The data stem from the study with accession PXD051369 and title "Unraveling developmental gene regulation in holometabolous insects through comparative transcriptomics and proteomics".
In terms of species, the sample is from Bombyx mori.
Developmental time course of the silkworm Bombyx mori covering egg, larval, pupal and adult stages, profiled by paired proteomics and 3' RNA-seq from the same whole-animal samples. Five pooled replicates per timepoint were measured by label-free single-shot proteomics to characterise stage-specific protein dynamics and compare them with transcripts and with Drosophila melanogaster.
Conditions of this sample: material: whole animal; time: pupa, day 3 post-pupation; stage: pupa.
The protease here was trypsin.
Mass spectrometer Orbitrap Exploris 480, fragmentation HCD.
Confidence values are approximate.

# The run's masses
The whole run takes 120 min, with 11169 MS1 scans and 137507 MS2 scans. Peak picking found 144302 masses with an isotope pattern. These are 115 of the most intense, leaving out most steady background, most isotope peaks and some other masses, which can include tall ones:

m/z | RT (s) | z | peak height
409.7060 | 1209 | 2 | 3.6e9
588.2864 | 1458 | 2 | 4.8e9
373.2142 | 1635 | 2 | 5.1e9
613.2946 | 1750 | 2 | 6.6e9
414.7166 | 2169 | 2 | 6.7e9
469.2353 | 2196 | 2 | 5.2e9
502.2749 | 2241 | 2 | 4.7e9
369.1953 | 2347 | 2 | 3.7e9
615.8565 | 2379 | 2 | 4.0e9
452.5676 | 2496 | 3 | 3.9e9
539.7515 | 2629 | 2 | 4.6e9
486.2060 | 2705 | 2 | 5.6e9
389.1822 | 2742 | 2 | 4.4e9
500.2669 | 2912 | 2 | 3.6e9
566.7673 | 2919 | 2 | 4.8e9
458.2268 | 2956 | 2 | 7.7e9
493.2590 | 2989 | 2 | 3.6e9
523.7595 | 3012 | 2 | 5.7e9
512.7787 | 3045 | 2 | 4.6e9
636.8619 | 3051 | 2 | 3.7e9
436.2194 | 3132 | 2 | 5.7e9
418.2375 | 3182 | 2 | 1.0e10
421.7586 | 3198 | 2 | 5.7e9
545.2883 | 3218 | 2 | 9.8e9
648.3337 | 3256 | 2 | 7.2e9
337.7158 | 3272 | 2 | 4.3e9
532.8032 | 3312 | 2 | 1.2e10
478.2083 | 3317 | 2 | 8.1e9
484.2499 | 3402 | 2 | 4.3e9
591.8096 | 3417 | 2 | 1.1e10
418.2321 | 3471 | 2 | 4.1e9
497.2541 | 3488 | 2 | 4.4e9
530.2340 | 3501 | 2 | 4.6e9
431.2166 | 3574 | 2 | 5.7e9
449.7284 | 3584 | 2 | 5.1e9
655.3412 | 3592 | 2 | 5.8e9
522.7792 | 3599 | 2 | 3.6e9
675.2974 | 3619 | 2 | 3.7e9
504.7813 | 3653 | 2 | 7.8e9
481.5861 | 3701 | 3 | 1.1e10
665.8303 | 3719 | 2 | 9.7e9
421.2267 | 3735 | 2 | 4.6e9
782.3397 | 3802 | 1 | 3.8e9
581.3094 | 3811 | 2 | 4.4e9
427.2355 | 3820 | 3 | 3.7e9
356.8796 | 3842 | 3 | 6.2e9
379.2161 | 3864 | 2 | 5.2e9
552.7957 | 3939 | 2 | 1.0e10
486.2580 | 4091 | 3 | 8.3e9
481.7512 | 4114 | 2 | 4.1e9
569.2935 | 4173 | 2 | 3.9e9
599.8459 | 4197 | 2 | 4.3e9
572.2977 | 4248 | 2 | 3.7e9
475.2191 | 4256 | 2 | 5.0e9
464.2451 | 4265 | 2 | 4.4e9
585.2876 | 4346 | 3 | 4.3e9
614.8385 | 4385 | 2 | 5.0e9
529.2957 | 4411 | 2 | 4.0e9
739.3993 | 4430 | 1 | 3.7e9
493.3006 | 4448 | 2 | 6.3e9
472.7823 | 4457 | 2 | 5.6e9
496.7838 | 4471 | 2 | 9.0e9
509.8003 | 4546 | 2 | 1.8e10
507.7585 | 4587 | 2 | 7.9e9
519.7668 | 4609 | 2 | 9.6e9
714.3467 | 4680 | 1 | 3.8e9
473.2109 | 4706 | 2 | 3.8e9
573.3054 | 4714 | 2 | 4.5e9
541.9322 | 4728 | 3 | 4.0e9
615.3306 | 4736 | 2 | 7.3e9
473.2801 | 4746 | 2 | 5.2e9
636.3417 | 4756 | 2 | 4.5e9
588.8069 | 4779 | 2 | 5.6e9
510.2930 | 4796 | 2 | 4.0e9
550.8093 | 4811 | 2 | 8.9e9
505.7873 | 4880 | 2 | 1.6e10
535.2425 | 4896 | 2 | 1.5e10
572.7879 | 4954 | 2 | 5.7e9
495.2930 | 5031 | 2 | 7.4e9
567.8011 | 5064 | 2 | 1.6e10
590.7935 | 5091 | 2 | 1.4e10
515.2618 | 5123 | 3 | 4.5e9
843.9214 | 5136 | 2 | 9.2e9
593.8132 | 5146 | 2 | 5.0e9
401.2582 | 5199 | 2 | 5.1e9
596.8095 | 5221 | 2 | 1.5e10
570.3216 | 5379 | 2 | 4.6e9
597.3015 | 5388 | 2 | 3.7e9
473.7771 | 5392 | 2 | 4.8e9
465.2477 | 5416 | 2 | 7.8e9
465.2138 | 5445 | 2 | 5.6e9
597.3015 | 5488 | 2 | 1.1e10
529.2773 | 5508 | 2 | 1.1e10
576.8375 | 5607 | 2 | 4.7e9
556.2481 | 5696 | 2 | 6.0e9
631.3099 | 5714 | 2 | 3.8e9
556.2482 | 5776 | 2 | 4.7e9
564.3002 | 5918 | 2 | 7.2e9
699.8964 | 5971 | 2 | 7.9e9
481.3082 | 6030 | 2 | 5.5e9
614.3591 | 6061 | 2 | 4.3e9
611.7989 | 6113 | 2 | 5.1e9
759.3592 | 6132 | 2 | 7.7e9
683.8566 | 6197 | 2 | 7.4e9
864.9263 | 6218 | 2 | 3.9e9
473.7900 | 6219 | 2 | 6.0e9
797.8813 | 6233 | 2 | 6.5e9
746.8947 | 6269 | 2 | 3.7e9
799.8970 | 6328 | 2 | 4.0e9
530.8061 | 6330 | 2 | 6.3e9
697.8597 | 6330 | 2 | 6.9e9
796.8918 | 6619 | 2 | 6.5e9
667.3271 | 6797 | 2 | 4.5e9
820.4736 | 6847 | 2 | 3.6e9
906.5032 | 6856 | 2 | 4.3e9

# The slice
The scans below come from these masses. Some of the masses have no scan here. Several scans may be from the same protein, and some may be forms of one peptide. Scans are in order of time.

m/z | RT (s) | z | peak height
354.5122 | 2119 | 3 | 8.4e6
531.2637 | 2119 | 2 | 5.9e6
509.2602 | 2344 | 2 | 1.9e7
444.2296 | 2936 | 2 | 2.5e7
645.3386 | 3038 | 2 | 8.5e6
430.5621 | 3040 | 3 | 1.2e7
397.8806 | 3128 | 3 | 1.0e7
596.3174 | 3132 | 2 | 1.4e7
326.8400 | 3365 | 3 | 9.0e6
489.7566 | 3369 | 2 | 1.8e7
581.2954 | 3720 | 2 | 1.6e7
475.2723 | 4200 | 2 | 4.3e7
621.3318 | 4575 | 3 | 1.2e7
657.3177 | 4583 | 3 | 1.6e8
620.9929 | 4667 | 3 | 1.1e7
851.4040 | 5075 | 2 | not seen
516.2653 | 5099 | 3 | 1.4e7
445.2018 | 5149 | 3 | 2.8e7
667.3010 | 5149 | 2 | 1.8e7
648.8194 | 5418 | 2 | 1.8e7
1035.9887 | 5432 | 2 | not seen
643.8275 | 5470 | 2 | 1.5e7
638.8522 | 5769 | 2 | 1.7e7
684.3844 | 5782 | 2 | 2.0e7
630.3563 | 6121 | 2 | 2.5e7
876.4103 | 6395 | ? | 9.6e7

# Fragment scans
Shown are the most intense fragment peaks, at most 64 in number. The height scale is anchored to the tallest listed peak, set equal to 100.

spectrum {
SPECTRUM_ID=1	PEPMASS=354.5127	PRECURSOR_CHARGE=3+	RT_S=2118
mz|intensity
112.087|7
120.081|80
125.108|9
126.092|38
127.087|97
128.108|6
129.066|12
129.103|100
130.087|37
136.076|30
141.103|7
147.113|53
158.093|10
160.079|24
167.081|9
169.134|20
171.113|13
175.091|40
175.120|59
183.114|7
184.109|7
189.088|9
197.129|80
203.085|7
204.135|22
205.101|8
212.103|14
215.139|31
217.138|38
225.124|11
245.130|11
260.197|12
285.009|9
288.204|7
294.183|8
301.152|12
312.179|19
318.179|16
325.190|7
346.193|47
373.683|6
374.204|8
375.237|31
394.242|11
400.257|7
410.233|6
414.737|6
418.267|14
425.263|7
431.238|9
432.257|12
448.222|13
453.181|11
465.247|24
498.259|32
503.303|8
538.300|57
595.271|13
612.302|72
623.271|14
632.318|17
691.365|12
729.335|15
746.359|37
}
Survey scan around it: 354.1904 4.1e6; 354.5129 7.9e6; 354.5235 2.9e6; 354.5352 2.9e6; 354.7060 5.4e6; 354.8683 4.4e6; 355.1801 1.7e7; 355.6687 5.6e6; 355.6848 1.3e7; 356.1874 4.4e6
Fragment assignments: 129.103 (y1-H2O), 120.081 (imm(F)), 147.113 (y1), 175.091 (a2), 130.087 (y1-NH3), 746.359 (y6), 632.318 (y5), 729.335 (y6-NH3), 453.181 (int(NSNH)), 431.238 (y3), 294.183 (y2), 203.085 (b2), 373.683 (y6²⁺)
Proposed sequence: AMINSNHFK
ID confidence: very high
From: Vitellogenin domain-containing protein (101743290, A0A8R2M810)

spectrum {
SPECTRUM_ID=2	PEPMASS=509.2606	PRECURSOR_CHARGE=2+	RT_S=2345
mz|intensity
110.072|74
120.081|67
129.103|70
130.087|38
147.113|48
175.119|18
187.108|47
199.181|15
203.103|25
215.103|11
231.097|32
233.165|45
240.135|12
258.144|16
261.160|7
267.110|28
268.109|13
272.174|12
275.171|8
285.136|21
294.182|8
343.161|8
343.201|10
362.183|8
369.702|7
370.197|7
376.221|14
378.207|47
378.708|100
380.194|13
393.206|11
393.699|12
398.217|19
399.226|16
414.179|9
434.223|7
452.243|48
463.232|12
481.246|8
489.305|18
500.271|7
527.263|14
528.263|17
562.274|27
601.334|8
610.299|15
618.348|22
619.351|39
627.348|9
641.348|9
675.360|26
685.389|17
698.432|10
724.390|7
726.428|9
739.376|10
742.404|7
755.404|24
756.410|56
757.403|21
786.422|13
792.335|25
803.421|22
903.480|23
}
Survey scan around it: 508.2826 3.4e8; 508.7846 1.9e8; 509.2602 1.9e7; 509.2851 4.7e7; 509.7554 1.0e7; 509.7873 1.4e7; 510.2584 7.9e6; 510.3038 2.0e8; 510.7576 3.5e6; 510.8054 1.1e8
Fragment assignments: 110.072 (imm(H)), 187.108 (a2), 562.274 (y4), 675.360 (y5), 803.421 (y6), 175.119 (y1), 393.699 (y6-NH3²⁺), 393.206 (y6-H2O²⁺), 215.103 (b2), 343.161 (b3)
Proposed sequence: DVQISYHR
ID confidence: very high
From: Vitellogenin domain-containing protein (101743290, A0A8R2M810)

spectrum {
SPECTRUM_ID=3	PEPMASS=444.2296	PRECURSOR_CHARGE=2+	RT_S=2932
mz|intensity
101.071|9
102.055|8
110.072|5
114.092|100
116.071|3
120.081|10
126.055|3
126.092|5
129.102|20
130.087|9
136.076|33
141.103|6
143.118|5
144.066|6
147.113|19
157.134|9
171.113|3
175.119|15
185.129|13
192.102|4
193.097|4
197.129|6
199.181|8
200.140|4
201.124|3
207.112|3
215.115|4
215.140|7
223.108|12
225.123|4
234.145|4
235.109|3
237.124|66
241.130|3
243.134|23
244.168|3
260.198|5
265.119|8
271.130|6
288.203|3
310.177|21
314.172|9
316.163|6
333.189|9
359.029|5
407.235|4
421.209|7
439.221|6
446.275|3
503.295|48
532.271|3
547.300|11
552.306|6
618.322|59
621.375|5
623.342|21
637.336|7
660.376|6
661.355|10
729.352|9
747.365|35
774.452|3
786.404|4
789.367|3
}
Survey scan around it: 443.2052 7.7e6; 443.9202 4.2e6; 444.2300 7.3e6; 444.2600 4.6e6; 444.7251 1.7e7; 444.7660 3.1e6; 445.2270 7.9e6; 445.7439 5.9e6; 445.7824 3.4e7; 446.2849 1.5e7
Fragment assignments: 237.124 (a2), 136.076 (imm(Y)), 623.342 (y5), 310.177 (y2), 129.102 (y1-H2O), 147.113 (y1), 130.087 (y1-NH3), 314.172 (int(ALE)), 265.119 (b2), 102.055 (imm(E)), 421.209 (y3-H2O), 552.306 (y4), 439.221 (y3), 786.404 (y6)
Proposed sequence: TYALEYK
ID confidence: very high
From: Vitellogenin domain-containing protein (101743290, A0A8R2M810)

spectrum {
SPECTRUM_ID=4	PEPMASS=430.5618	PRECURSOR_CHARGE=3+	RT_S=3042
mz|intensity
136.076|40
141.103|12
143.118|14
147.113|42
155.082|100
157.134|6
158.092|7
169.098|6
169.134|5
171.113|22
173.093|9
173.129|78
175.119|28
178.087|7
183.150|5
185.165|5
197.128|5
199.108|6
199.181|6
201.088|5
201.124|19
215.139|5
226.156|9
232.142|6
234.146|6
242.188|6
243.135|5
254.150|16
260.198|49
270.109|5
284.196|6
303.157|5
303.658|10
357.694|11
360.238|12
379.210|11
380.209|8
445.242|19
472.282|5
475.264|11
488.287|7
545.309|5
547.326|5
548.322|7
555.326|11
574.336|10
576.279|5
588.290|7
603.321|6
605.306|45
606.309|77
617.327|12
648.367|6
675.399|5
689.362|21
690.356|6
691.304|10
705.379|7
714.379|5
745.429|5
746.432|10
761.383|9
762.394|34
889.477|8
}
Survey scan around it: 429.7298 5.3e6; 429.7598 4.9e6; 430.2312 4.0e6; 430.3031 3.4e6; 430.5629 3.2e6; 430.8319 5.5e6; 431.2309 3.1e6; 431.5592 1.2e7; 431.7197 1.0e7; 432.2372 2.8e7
Fragment assignments: 173.129 (a2), 147.113 (y1), 689.362 (y6), 201.124 (b2), 445.242 (y8²⁺), 360.238 (y3), 475.264 (y4), 574.336 (y5), 889.477 (y8)
Proposed sequence: SLEASLDVDGRK
ID confidence: very high
From: Vitellogenin domain-containing protein (101743290, A0A8R2M810)

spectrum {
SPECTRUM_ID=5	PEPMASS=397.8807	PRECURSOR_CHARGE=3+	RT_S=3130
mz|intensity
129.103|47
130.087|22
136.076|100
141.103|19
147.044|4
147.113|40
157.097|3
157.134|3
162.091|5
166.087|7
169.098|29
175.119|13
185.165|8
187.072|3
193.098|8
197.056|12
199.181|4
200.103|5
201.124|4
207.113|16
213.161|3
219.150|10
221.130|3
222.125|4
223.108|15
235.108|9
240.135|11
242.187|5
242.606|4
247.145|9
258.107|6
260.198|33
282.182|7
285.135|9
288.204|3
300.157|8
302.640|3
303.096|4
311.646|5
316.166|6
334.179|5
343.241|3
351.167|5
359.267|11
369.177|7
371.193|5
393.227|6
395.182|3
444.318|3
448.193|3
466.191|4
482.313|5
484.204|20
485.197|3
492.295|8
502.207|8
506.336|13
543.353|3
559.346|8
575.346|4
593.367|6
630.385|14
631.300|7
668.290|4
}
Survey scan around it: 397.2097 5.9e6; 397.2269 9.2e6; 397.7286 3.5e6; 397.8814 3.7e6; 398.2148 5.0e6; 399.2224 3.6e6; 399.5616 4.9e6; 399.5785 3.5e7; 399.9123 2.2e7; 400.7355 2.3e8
Fragment assignments: 129.103 (y1-H2O), 147.113 (y1), 260.198 (y2), 130.087 (y1-NH3), 484.204 (b4-H2O), 506.336 (y4), 240.135 (b2-H2O), 359.267 (y3), 369.177 (b3-H2O), 593.367 (y5), 316.166 (int(SFV-H2O)), 242.187 (y2-H2O), 334.179 (int(SFV)), 668.290 (b6-H2O), 242.606 (b4-H2O²⁺)
Proposed sequence: EKEDPSFVLK
ID confidence: very high
From: Vitellogenin domain-containing protein (101743290, A0A8R2M810)

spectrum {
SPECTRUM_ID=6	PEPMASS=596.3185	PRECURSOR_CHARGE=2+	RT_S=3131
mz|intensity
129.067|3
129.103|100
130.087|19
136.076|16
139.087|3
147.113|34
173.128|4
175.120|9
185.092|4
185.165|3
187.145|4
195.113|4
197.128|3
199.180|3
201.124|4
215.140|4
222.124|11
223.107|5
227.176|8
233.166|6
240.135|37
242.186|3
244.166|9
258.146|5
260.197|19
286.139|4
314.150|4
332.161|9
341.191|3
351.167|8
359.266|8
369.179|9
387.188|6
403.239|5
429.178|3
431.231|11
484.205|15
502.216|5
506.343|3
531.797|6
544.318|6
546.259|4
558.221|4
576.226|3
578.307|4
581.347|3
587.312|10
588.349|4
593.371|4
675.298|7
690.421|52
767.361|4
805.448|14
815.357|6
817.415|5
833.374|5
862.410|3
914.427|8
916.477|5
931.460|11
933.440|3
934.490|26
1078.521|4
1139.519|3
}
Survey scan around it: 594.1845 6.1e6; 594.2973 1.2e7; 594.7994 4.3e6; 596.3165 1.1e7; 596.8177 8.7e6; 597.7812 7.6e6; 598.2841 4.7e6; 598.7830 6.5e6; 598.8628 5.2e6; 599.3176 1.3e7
Same neutral mass as scan 5, in a different charge state and at about the same time. Recurring here: that scan's y1, y2, y3 and y5.
Fragment assignments: 129.103 (y1-H2O), 690.421 (y6), 240.135 (b2-H2O), 147.113 (y1), 934.490 (y8), 260.197 (y2), 130.087 (y1-NH3), 484.205 (b4-H2O), 805.448 (y7), 431.231 (int(PSFV)), 587.312 (precursor-H2O²⁺), 332.161 (int(PSF)), 369.179 (b3-H2O), 359.266 (y3), 914.427 (b8-H2O), 531.797 (y9²⁺), 544.318 (int(PSFVL)), 387.188 (b3), 815.357 (b7-H2O), 833.374 (b7), 258.146 (b2), 916.477 (y8-H2O), 502.216 (b4), 593.371 (y5), 314.150 (int(PSF-H2O)), 185.092 (int(PS)), 242.186 (y2-H2O)
Proposed sequence: EKEDPSFVLK
ID confidence: very high
From: Vitellogenin domain-containing protein (101743290, A0A8R2M810)

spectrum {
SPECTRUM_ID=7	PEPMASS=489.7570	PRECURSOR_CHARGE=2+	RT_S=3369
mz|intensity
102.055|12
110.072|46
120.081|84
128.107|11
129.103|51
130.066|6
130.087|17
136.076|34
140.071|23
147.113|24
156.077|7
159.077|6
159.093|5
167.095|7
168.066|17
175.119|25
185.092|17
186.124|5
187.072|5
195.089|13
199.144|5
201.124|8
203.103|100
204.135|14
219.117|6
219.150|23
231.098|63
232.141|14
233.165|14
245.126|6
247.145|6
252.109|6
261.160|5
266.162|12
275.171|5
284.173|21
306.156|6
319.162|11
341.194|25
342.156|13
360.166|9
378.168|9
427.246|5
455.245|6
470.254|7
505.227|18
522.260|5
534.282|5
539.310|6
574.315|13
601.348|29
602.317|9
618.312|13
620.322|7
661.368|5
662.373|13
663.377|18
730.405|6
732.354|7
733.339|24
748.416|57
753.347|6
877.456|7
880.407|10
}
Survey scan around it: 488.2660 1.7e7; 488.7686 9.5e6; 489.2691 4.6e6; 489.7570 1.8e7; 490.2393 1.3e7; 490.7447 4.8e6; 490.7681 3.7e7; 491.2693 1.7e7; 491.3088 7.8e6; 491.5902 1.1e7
Fragment assignments: 203.103 (a2), 120.081 (imm(F)), 231.098 (b2), 748.416 (y6), 129.103 (y1-H2O), 110.072 (imm(H)), 601.348 (y5), 341.194 (y3), 147.113 (y1), 284.173 (y2), 130.087 (y1-NH3), 233.165 (int(FL-CO)), 342.156 (int(FGH)), 195.089 (int(GH)), 266.162 (y2-H2O), 102.055 (imm(E)), 378.168 (b3), 877.456 (y7), 167.095 (int(GH-CO)), 470.254 (y4-H2O), 261.160 (int(FL))
Proposed sequence: TEFLFGHK
ID confidence: very high
From: Vitellogenin domain-containing protein (101743290, A0A8R2M810)
Looks chimeric with: VFDIGEDGK (2+), giving 204.135 (y2), 247.145 (b2), 319.162 (y3), 505.227 (y5), 618.312 (y6), 733.339 (y7), 880.407 (y8)

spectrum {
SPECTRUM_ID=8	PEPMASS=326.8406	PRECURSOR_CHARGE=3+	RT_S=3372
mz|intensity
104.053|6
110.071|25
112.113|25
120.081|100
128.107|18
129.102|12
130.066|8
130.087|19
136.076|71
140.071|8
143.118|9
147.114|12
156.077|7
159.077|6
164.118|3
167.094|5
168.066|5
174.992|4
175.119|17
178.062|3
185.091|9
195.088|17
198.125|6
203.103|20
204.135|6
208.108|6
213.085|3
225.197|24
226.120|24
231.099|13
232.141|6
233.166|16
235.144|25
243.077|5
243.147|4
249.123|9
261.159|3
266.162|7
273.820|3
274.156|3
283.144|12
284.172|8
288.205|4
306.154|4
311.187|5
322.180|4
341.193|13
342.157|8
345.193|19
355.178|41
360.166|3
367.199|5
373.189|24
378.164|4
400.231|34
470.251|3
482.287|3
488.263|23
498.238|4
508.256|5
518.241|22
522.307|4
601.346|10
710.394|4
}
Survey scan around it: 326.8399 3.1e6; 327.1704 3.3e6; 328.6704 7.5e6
Same neutral mass as scan 7, in a different charge state and at about the same time. Recurring here: that scan's b2, b3, y1, y2, y3 and y5.
Fragment assignments: 120.081 (imm(F)), 110.071 (imm(H)), 488.263 (y4), 203.103 (a2), 130.087 (y1-NH3), 341.193 (y3), 231.099 (b2), 147.114 (y1), 129.102 (y1-H2O), 601.346 (y5), 284.172 (y2), 342.157 (int(FGH)), 266.162 (y2-H2O), 378.164 (b3), 213.085 (b2-H2O), 470.251 (y4-H2O)
Proposed sequence: TEFLFGHK
ID confidence: very high
From: Vitellogenin domain-containing protein (101743290, A0A8R2M810)

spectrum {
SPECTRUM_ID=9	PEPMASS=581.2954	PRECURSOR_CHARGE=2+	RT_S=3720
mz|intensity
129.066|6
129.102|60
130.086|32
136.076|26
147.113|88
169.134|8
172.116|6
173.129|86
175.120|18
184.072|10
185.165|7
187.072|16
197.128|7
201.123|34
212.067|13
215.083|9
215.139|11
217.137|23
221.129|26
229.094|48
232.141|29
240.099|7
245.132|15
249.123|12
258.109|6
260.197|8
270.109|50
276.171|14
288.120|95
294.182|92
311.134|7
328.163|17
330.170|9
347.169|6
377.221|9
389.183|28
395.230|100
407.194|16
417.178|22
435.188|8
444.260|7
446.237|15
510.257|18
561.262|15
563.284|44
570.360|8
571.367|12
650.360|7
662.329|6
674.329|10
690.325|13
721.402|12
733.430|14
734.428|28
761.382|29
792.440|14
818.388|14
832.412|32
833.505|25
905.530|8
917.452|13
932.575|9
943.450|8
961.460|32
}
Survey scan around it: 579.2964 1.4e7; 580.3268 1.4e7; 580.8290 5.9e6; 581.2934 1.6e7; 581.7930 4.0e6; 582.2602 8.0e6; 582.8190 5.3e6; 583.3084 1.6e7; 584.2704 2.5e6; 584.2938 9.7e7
Against scan 4, this peptide measures about 128.09 Da lighter. Recurring here: that scan's b2. Moved by the same mass: that scan's y4 to 347.169 (y3 here), y5 to 446.237 (y4 here), y6 to 561.262 (y5 here), y8 to 761.382 (y7 here).
Fragment assignments: 288.120 (int(EAS)), 173.129 (a2), 270.109 (int(EAS-H2O)), 201.123 (b2), 832.412 (y8), 961.460 (y9), 232.141 (y2), 761.382 (y7), 175.120 (y1), 446.237 (y4), 561.262 (y5), 330.170 (b3), 943.450 (y9-H2O), 347.169 (y3)
Proposed sequence: SLEASLDVDGR
ID confidence: high
From: Vitellogenin domain-containing protein (101743290, A0A8R2M810)

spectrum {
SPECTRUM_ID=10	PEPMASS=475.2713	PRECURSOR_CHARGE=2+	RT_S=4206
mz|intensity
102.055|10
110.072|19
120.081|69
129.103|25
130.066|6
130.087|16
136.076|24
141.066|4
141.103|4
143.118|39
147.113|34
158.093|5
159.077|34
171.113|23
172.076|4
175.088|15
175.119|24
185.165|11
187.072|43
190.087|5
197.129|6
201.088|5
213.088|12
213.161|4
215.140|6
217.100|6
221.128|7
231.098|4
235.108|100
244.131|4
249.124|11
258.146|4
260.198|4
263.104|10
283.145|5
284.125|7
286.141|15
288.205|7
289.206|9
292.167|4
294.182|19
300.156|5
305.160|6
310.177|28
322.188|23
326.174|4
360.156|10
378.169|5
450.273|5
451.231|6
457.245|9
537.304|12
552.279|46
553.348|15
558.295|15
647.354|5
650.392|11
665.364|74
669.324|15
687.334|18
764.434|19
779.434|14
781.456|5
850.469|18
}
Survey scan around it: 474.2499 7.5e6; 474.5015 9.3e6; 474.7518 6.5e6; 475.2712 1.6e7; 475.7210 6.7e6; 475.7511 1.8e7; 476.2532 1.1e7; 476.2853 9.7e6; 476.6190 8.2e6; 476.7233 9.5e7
Fragment assignments: 120.081 (imm(F)), 143.118 (a2), 147.113 (y1), 129.103 (y1-H2O), 171.113 (b2), 294.182 (y2), 850.469 (y8), 130.087 (y1-NH3), 779.434 (y7), 537.304 (y5), 650.392 (y6), 102.055 (imm(E)), 450.273 (y4), 300.156 (b3), 258.146 (int(LSG)), 244.131 (int(SGV))
Proposed sequence: VAELSGVFK
ID confidence: very high
From: Vitellogenin domain-containing protein (101743290, A0A8R2M810)
Looks chimeric with: DAVLTEFR (2+), giving 175.119 (y1), 187.072 (b2), 286.141 (b3), 322.188 (y2), 451.231 (y3), 552.279 (y4), 665.364 (y5), 764.434 (y6)

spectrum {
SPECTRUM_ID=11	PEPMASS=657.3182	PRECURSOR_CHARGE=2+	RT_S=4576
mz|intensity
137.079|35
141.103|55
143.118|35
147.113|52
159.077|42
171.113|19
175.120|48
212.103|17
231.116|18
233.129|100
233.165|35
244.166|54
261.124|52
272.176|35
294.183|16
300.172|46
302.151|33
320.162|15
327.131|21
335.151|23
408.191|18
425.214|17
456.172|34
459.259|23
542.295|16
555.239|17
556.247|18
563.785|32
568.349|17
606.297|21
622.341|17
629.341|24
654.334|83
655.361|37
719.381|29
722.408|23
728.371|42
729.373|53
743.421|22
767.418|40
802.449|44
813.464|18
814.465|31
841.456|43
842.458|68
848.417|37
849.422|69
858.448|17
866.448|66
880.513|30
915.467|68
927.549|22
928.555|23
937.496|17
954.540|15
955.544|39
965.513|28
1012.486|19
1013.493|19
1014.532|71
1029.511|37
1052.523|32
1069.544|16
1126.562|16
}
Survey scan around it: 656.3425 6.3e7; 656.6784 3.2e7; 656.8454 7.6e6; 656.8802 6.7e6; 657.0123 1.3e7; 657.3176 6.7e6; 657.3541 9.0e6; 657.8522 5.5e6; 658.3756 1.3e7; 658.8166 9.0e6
Fragment assignments: 849.422 (y8-NH3), 866.448 (y8), 147.113 (y1), 802.449 (y8-CH4SO), 159.077 (a2), 1029.511 (y9), 563.785 (y10²⁺), 719.381 (y7), 965.513 (y9-CH4SO), 459.259 (y5), 606.297 (y6), 1013.493 (y9-NH3 M+1), 1012.486 (y9-NH3), 408.191 (int(PYF)), 425.214 (y8-NH3²⁺), 1126.562 (y10), 542.295 (y6-CH4SO)
Proposed sequence: DAPYFLM[Oxidation]SGPAK as its M+1 isotope
ID confidence: very high
From: Vitellogenin domain-containing protein (101743290, A0A8R2M810)

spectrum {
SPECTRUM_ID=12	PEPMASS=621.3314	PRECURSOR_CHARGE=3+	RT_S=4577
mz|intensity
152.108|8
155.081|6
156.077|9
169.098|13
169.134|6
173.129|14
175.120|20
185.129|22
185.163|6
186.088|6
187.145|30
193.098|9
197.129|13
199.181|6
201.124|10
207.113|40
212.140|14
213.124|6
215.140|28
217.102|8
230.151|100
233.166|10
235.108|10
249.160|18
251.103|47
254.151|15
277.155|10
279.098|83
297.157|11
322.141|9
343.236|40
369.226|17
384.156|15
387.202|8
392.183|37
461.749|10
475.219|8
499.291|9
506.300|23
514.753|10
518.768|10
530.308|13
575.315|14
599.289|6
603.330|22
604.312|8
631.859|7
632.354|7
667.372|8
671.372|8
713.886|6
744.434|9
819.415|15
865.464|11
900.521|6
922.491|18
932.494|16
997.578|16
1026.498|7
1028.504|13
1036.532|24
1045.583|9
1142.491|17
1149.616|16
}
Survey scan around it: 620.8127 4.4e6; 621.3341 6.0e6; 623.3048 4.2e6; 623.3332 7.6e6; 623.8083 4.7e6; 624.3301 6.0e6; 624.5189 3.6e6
Fragment assignments: 187.145 (a2), 215.140 (b2), 1036.532 (y10), 175.120 (y1), 922.491 (y9), 1149.616 (y11), 254.151 (b3-H2O), 384.156 (int(GYY)), 575.315 (y11²⁺), 530.308 (y5), 197.129 (b2-H2O), 865.464 (y8), 461.749 (y9²⁺), 518.768 (y10²⁺), 322.141 (int(TGY)), 667.372 (y6), 631.859 (y12²⁺)
Proposed sequence: LTGYYILNGPTHGANLR as its M+2 isotope
ID confidence: very high
From: Vitellogenin domain-containing protein (101743290, A0A8R2M810)

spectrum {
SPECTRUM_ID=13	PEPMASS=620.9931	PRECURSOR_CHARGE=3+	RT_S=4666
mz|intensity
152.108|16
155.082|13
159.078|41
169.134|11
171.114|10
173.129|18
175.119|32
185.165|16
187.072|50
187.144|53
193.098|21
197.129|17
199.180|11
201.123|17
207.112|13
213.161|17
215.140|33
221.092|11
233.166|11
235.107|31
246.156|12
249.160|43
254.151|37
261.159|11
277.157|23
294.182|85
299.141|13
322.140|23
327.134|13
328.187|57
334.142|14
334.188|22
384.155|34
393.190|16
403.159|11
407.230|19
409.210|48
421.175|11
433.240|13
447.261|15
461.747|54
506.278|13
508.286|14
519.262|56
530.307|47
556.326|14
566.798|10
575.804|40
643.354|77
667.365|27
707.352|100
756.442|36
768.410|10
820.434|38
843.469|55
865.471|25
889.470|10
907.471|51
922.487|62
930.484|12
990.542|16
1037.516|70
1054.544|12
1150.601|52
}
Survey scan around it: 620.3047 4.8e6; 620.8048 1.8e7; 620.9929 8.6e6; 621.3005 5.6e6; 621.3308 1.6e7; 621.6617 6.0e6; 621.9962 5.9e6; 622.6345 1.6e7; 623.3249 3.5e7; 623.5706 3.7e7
Fragment assignments: 1037.516 (y10), 922.487 (y9), 519.262 (y10²⁺), 461.747 (y9²⁺), 187.144 (a2), 1150.601 (y11), 530.307 (y5), 575.804 (y11²⁺), 254.151 (b3-H2O), 384.155 (int(GYY)), 215.140 (b2), 175.119 (y1), 667.365 (y6), 865.471 (y8), 322.140 (int(TGY)), 334.188 (y6²⁺), 197.129 (b2-H2O), 393.190 (int(GPTH)), 433.240 (y8²⁺), 566.798 (y11-H2O²⁺), 768.410 (y7)
Proposed sequence: LTGYYILN[Deamidated]GPTHGANLR
ID confidence: very high
From: Vitellogenin domain-containing protein (101743290, A0A8R2M810)

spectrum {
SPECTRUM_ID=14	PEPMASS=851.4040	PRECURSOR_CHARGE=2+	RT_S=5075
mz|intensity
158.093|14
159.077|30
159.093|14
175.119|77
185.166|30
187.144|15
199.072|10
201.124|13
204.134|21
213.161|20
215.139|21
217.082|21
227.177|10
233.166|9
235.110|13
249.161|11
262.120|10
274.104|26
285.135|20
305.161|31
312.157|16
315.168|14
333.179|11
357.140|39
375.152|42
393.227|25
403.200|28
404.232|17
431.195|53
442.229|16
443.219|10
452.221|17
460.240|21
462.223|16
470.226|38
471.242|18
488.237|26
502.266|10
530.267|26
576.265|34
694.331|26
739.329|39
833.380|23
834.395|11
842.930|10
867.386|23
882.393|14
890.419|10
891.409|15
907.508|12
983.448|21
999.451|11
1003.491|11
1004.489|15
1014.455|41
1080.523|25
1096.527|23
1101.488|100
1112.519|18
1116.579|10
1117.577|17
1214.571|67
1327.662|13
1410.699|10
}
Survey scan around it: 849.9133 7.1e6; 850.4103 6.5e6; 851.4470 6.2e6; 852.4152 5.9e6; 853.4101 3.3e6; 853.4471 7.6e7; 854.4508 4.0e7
Fragment assignments: 1101.488 (y9), 1214.571 (y10), 375.152 (b4), 1014.455 (y8), 357.140 (b4-H2O), 739.329 (y6), 470.226 (b5-H2O), 576.265 (y5), 159.077 (b2), 274.104 (b3), 488.237 (b5), 867.386 (y7), 215.139 (int(TL)), 217.082 (int(DT)), 460.240 (a5), 204.134 (y2), 462.223 (y4), 187.144 (int(TL-CO)), 315.168 (y3-H2O), 1327.662 (y11), 235.110 (int(SF)), 201.124 (int(LS)), 333.179 (y3), 1410.699 (y12-H2O), 199.072 (int(DT-H2O)), 227.177 (int(LL))
Proposed sequence: SADTLLSFQYNEEGK
ID confidence: very high
From: Vitellogenin domain-containing protein (101743290, A0A8R2M810)

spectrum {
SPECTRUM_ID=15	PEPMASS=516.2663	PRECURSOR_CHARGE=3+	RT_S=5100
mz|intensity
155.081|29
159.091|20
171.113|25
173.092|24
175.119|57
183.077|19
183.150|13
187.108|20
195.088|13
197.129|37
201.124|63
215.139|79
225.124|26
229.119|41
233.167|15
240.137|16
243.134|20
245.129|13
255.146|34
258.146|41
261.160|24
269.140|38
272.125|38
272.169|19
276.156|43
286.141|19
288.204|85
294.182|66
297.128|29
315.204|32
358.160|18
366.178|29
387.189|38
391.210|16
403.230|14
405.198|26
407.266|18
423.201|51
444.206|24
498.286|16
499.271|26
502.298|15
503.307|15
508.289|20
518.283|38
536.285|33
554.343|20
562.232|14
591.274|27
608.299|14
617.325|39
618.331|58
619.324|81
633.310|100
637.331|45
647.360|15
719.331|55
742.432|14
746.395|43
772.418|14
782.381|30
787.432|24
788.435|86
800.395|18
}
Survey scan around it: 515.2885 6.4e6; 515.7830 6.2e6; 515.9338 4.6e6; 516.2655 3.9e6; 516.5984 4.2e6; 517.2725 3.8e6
Fragment assignments: 633.310 (y5), 619.324 (b6-H2O), 201.124 (a2), 423.201 (b4), 637.331 (b6), 276.156 (y2), 746.395 (y6), 258.146 (y2-H2O), 229.119 (b2), 518.283 (y4), 387.189 (y3-H2O), 536.285 (b5), 782.381 (b7-H2O), 366.178 (b3), 405.198 (y3), 508.289 (a5), 800.395 (b7), 358.160 (int(DLE))
Proposed sequence: DIHGITYLDLEEK as its M+1 isotope
ID confidence: very high
From: Vitellogenin domain-containing protein (101743290, A0A8R2M810)

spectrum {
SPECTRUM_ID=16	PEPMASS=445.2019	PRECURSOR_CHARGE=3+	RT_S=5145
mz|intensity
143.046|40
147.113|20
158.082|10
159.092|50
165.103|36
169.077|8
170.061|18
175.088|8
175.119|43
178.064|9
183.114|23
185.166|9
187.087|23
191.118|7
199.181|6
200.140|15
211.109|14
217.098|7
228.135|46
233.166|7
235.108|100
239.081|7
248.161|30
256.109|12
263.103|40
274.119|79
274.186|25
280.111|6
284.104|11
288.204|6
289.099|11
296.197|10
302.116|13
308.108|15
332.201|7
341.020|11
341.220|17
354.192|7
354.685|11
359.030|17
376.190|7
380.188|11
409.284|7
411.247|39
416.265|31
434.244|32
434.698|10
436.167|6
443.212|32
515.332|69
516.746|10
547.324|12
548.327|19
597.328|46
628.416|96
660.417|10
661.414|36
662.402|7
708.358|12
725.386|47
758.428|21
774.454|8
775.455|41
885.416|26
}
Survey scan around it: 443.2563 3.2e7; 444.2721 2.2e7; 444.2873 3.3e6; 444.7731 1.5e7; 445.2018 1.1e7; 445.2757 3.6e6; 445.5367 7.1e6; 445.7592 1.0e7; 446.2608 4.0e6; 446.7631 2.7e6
Fragment assignments: 274.119 (a2), 159.092 (imm(W)), 725.386 (y5), 597.328 (y4), 175.119 (y1), 411.247 (y3), 443.212 (y6²⁺), 885.416 (y6), 274.186 (y2), 302.116 (b2), 708.358 (y5-NH3), 284.104 (b2-H2O), 354.685 (y5-NH3²⁺), 516.746 (y7²⁺), 434.698 (y6-NH3²⁺), 436.167 (int(FC[Carbamidomethyl]Q))
Proposed sequence: DWFC[Carbamidomethyl]QWHVR
ID confidence: very high
From: Vitellogenin domain-containing protein (101743290, A0A8R2M810)
Looks chimeric with: DFLVQIR (2+), giving 263.103 (b2), 288.204 (y2), 376.190 (b3), 416.265 (y3), 515.332 (y4), 628.416 (y5)

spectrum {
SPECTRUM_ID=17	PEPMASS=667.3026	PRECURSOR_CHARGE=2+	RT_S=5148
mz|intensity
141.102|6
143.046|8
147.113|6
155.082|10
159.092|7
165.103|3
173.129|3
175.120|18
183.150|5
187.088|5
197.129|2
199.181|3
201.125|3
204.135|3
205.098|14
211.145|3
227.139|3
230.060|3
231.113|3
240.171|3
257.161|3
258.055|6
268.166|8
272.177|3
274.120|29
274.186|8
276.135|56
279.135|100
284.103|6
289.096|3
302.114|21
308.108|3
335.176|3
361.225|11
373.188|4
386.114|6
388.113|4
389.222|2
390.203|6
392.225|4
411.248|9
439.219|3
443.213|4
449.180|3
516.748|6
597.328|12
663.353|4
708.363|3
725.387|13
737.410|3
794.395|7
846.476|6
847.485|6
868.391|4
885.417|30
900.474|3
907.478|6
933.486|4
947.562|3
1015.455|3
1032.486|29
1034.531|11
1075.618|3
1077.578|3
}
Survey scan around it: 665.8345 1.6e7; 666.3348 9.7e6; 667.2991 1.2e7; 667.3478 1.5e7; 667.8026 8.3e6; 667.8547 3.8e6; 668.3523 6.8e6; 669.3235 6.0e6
The same neutral mass as scan 16, at another charge and at about the same time. Shared peaks include that scan's y1, y2, y3, y4, y5, y6, y6²⁺ and y7²⁺.
Fragment assignments: 885.417 (y6), 274.120 (a2), 1032.486 (y7), 302.114 (b2), 175.120 (y1), 725.387 (y5), 597.328 (y4), 411.248 (y3), 274.186 (y2), 159.092 (imm(W)), 284.103 (b2-H2O), 516.748 (y7²⁺), 443.213 (y6²⁺), 868.391 (y6-NH3), 1015.455 (y7-NH3), 708.363 (y5-NH3), 257.161 (y2-NH3), 449.180 (b3)
Proposed sequence: DWFC[Carbamidomethyl]QWHVR
ID confidence: very high
From: Vitellogenin domain-containing protein (101743290, A0A8R2M810)

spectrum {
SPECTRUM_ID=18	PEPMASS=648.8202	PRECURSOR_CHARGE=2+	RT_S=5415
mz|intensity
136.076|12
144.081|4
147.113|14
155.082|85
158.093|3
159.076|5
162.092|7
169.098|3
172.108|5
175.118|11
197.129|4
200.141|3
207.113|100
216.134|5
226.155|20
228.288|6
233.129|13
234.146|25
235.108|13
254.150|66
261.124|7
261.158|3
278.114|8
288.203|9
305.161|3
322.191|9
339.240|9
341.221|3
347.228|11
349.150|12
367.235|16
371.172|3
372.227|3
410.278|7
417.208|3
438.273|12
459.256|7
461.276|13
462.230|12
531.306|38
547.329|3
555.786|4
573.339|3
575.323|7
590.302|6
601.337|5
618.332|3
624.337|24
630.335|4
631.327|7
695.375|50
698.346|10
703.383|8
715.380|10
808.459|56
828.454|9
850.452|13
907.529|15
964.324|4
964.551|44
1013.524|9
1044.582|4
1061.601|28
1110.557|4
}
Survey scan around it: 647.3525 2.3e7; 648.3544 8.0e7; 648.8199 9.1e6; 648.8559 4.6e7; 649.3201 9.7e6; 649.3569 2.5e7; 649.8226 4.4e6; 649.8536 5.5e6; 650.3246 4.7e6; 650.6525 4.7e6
Fragment assignments: 147.113 (y1), 850.452 (y8), 136.076 (imm(Y)), 1013.524 (y9), 703.383 (y7), 459.256 (y5), 590.302 (y6), 159.076 (a2), 1110.557 (y10), 555.786 (y10²⁺), 372.227 (y4), 417.208 (y8-NH3²⁺), 200.141 (y2-H2O)
Proposed sequence: DAPYFLMSGPAK
ID confidence: high
From: Vitellogenin domain-containing protein (101743290, A0A8R2M810)
Looks chimeric with: SFPGVLAYNISK (2+), giving 234.146 (y2), 235.108 (b2), 347.228 (y3), 461.276 (y4), 601.337 (b6), 624.337 (y5), 695.375 (y6), 808.459 (y7), 907.529 (y8), 964.551 (y9), 1061.601 (y10)

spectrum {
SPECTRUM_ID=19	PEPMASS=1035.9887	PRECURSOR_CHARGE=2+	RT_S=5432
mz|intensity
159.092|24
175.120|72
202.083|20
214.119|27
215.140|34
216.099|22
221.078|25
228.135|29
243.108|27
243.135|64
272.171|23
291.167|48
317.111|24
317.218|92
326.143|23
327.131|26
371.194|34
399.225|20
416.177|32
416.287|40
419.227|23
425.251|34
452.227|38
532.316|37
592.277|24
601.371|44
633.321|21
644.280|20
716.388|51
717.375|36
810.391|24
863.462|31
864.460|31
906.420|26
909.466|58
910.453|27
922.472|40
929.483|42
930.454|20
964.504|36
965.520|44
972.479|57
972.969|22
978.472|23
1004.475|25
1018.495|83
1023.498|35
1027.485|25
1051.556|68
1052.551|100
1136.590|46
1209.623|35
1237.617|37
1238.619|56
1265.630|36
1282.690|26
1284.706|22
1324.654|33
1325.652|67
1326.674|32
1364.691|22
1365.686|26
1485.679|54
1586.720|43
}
Fragment assignments: 1052.551 (y10 M+1), 317.218 (y3), 1051.556 (y10), 1325.652 (y12 M+1), 243.135 (b2), 1238.619 (y11 M+1), 716.388 (y7), 601.371 (y6), 416.287 (y4), 1237.617 (y11), 964.504 (y9), 215.140 (a2), 371.194 (b3), 1324.654 (y12), 863.462 (y8), 864.460 (y8 M+1), 228.135 (int(AVG)), 159.092 (imm(W))
Proposed sequence: IEQNTC[Carbamidomethyl]SWSTFDNAVGIK as its M+1 isotope
ID confidence: very high
From: Vitellogenin domain-containing protein (101743290, A0A8R2M810)

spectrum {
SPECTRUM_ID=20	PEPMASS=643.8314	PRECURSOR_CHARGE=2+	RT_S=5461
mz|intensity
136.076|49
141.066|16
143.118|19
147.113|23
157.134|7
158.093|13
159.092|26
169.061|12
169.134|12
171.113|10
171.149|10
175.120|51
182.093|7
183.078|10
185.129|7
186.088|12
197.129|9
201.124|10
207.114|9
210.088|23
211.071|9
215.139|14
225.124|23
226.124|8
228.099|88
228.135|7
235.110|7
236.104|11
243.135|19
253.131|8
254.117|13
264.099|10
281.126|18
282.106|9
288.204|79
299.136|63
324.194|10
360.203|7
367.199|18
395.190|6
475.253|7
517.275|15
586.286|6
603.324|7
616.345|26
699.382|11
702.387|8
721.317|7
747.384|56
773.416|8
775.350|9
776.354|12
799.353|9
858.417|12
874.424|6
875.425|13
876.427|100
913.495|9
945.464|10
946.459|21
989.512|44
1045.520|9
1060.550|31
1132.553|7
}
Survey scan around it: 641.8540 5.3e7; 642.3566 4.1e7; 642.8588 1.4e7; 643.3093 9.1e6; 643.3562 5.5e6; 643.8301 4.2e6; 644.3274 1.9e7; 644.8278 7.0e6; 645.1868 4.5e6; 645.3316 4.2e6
Fragment assignments: 175.120 (y1), 159.092 (imm(W)), 225.124 (b2-H2O), 243.135 (b2), 215.139 (a2), 158.093 (y1-NH3), 945.464 (y8), 324.194 (b3-H2O), 775.350 (y6), 360.203 (y3), 874.424 (y7)
Proposed sequence: [Acetyl]-LSVAVNWDANR
ID confidence: moderate
From: Vitellogenin domain-containing protein (101743290, A0A8R2M810), if the peptide is right

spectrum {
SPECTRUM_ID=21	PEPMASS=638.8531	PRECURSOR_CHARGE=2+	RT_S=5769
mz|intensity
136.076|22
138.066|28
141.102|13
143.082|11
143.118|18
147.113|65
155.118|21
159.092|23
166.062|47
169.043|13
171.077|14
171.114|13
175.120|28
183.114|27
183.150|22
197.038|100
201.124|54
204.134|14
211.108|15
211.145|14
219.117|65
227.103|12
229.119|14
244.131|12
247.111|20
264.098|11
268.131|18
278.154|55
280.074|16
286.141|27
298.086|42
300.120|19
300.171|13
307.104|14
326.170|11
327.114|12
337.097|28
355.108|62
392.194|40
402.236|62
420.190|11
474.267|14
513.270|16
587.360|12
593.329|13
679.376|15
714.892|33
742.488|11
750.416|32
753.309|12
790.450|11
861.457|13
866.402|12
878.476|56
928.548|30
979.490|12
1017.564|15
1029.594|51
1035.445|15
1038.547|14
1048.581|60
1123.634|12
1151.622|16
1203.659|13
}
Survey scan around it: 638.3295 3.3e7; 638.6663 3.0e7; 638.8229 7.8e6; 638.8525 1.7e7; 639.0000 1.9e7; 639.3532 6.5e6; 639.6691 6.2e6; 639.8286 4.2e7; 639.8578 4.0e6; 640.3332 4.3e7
Fragment assignments: 219.117 (a2), 1029.594 (y9), 928.548 (y8), 175.120 (y1), 183.114 (b2-CH4SO), 247.111 (b2), 742.488 (y6)
Proposed sequence: M[Oxidation]VTGELEVLLR as its M+1 isotope
ID confidence: low
From: Vitellogenin domain-containing protein (101743290, A0A8R2M810), if the peptide is right

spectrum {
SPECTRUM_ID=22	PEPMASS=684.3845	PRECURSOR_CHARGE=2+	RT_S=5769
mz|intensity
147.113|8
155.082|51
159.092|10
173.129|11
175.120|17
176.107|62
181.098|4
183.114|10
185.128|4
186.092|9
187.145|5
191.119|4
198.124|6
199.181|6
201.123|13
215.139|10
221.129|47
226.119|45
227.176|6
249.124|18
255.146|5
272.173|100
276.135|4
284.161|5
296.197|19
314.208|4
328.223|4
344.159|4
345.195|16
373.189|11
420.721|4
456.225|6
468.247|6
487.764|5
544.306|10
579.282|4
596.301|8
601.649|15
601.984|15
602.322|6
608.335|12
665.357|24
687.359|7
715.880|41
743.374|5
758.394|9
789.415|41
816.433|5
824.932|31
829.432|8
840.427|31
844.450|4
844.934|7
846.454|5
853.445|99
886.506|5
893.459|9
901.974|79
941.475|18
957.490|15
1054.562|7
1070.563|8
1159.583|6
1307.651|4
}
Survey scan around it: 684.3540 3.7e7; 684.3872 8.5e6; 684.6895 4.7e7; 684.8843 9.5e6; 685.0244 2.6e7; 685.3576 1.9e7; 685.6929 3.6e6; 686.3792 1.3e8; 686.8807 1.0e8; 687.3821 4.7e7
Fragment assignments: 840.427 (y7), 296.197 (b3-H2O), 941.475 (y8), 201.123 (b2), 173.129 (a2), 183.114 (b2-H2O), 147.113 (y1), 596.301 (y5), 1054.562 (y9), 468.247 (y4), 743.374 (y6), 314.208 (b3), 420.721 (y7²⁺), 579.282 (y5-NH3)
Proposed sequence: VTLLTPFQGYTK
ID confidence: high
From: Vitellogenin domain-containing protein (101743290, A0A8R2M810)

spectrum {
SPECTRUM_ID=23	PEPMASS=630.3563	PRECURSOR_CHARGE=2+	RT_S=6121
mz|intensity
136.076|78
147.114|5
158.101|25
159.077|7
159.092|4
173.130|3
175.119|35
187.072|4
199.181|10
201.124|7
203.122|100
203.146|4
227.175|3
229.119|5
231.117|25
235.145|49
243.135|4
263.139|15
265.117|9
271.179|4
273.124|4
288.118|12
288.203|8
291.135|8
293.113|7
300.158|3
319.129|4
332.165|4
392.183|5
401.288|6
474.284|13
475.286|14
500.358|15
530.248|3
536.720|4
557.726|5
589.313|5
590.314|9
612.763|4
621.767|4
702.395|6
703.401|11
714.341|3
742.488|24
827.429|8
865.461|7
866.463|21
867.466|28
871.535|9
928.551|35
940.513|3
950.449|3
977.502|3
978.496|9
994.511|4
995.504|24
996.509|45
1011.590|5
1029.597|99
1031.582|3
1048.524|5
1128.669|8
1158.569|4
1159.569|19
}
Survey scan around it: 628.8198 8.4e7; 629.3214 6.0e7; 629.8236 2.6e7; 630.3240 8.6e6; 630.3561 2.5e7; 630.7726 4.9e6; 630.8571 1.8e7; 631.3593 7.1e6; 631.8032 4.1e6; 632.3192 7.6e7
Fragment assignments: 203.122 (a2), 1029.597 (y9), 175.119 (y1), 928.551 (y8), 231.117 (b2), 742.488 (y6), 500.358 (y4), 288.118 (int(TGE)), 199.181 (int(LL-CO)), 871.535 (y7), 288.203 (y2), 1128.669 (y10), 201.124 (int(VT)), 159.077 (int(TG)), 401.288 (y3), 229.119 (int(EV)), 1011.590 (y9-H2O), 271.179 (y2-NH3), 332.165 (b3), 243.135 (int(EL)), 187.072 (int(GE)), 300.158 (int(GEL)), 173.130 (int(VT-CO)), 227.175 (int(LL))
Proposed sequence: MVTGELEVLLR
ID confidence: very high
From: Vitellogenin domain-containing protein (101743290, A0A8R2M810)
Looks chimeric with: VYEYLDWIR (2+), giving 263.139 (b2), 392.183 (b3), 474.284 (y3), 589.313 (y4), 702.395 (y5), 865.461 (y6)

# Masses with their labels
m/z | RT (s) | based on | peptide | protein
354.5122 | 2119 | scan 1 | AMINSNHFK | Vitellogenin domain-containing protein (A0A8R2M810)
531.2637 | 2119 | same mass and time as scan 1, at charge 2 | AMINSNHFK | Vitellogenin domain-containing protein (A0A8R2M810)
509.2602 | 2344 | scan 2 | DVQISYHR | Vitellogenin domain-containing protein (A0A8R2M810)
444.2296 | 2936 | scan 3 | TYALEYK | Vitellogenin domain-containing protein (A0A8R2M810)
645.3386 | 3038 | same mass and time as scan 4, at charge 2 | SLEASLDVDGRK | Vitellogenin domain-containing protein (A0A8R2M810)
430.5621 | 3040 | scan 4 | SLEASLDVDGRK | Vitellogenin domain-containing protein (A0A8R2M810)
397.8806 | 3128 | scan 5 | EKEDPSFVLK | Vitellogenin domain-containing protein (A0A8R2M810)
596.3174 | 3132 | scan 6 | EKEDPSFVLK | Vitellogenin domain-containing protein (A0A8R2M810)
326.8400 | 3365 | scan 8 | TEFLFGHK | Vitellogenin domain-containing protein (A0A8R2M810)
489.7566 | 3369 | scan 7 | TEFLFGHK | Vitellogenin domain-containing protein (A0A8R2M810)
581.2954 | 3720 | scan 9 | SLEASLDVDGR | Vitellogenin domain-containing protein (A0A8R2M810)
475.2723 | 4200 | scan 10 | VAELSGVFK | Vitellogenin domain-containing protein (A0A8R2M810)
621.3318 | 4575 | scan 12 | LTGYYILNGPTHGANLR as its M+2 isotope | Vitellogenin domain-containing protein (A0A8R2M810)
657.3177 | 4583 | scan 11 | DAPYFLM[Oxidation]SGPAK as its M+1 isotope | Vitellogenin domain-containing protein (A0A8R2M810)
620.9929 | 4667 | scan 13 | LTGYYILN[Deamidated]GPTHGANLR | Vitellogenin domain-containing protein (A0A8R2M810)
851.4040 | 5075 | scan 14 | SADTLLSFQYNEEGK | Vitellogenin domain-containing protein (A0A8R2M810)
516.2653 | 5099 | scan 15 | DIHGITYLDLEEK as its M+1 isotope | Vitellogenin domain-containing protein (A0A8R2M810)
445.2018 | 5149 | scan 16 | DWFC[Carbamidomethyl]QWHVR | Vitellogenin domain-containing protein (A0A8R2M810)
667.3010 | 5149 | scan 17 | DWFC[Carbamidomethyl]QWHVR | Vitellogenin domain-containing protein (A0A8R2M810)
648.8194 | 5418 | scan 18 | DAPYFLMSGPAK | Vitellogenin domain-containing protein (A0A8R2M810)
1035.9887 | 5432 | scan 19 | IEQNTC[Carbamidomethyl]SWSTFDNAVGIK as its M+1 isotope | Vitellogenin domain-containing protein (A0A8R2M810)
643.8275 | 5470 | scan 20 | [Acetyl]-LSVAVNWDANR (uncertain) | Vitellogenin domain-containing protein (A0A8R2M810), if the peptide is right
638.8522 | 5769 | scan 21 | M[Oxidation]VTGELEVLLR as its M+1 isotope (only a guess) | Vitellogenin domain-containing protein (A0A8R2M810), if the peptide is right
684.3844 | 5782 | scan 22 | VTLLTPFQGYTK | Vitellogenin domain-containing protein (A0A8R2M810)
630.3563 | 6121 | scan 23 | MVTGELEVLLR | Vitellogenin domain-containing protein (A0A8R2M810)
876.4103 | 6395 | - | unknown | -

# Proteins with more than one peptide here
- Scans 1, 2, 3, 4, 5, 6, 7, 8, 9, 10, 11, 12, 13, 14, 15, 16, 17, 18, 19, 22 and 23: 16 peptides of Vitellogenin domain-containing protein (101743290, A0A8R2M810). These scans cover residues 956-973, 988-999, 1013-1019, 1082-1093, 1125-1133, 1158-1174, 1245-1254, 1385-1393, 1473-1480, 1531-1550, 1663-1677, 1699-1710, 1715-1722 and 1724-1736 of its 4169 residues. Scans 20 and 21 may belong here too.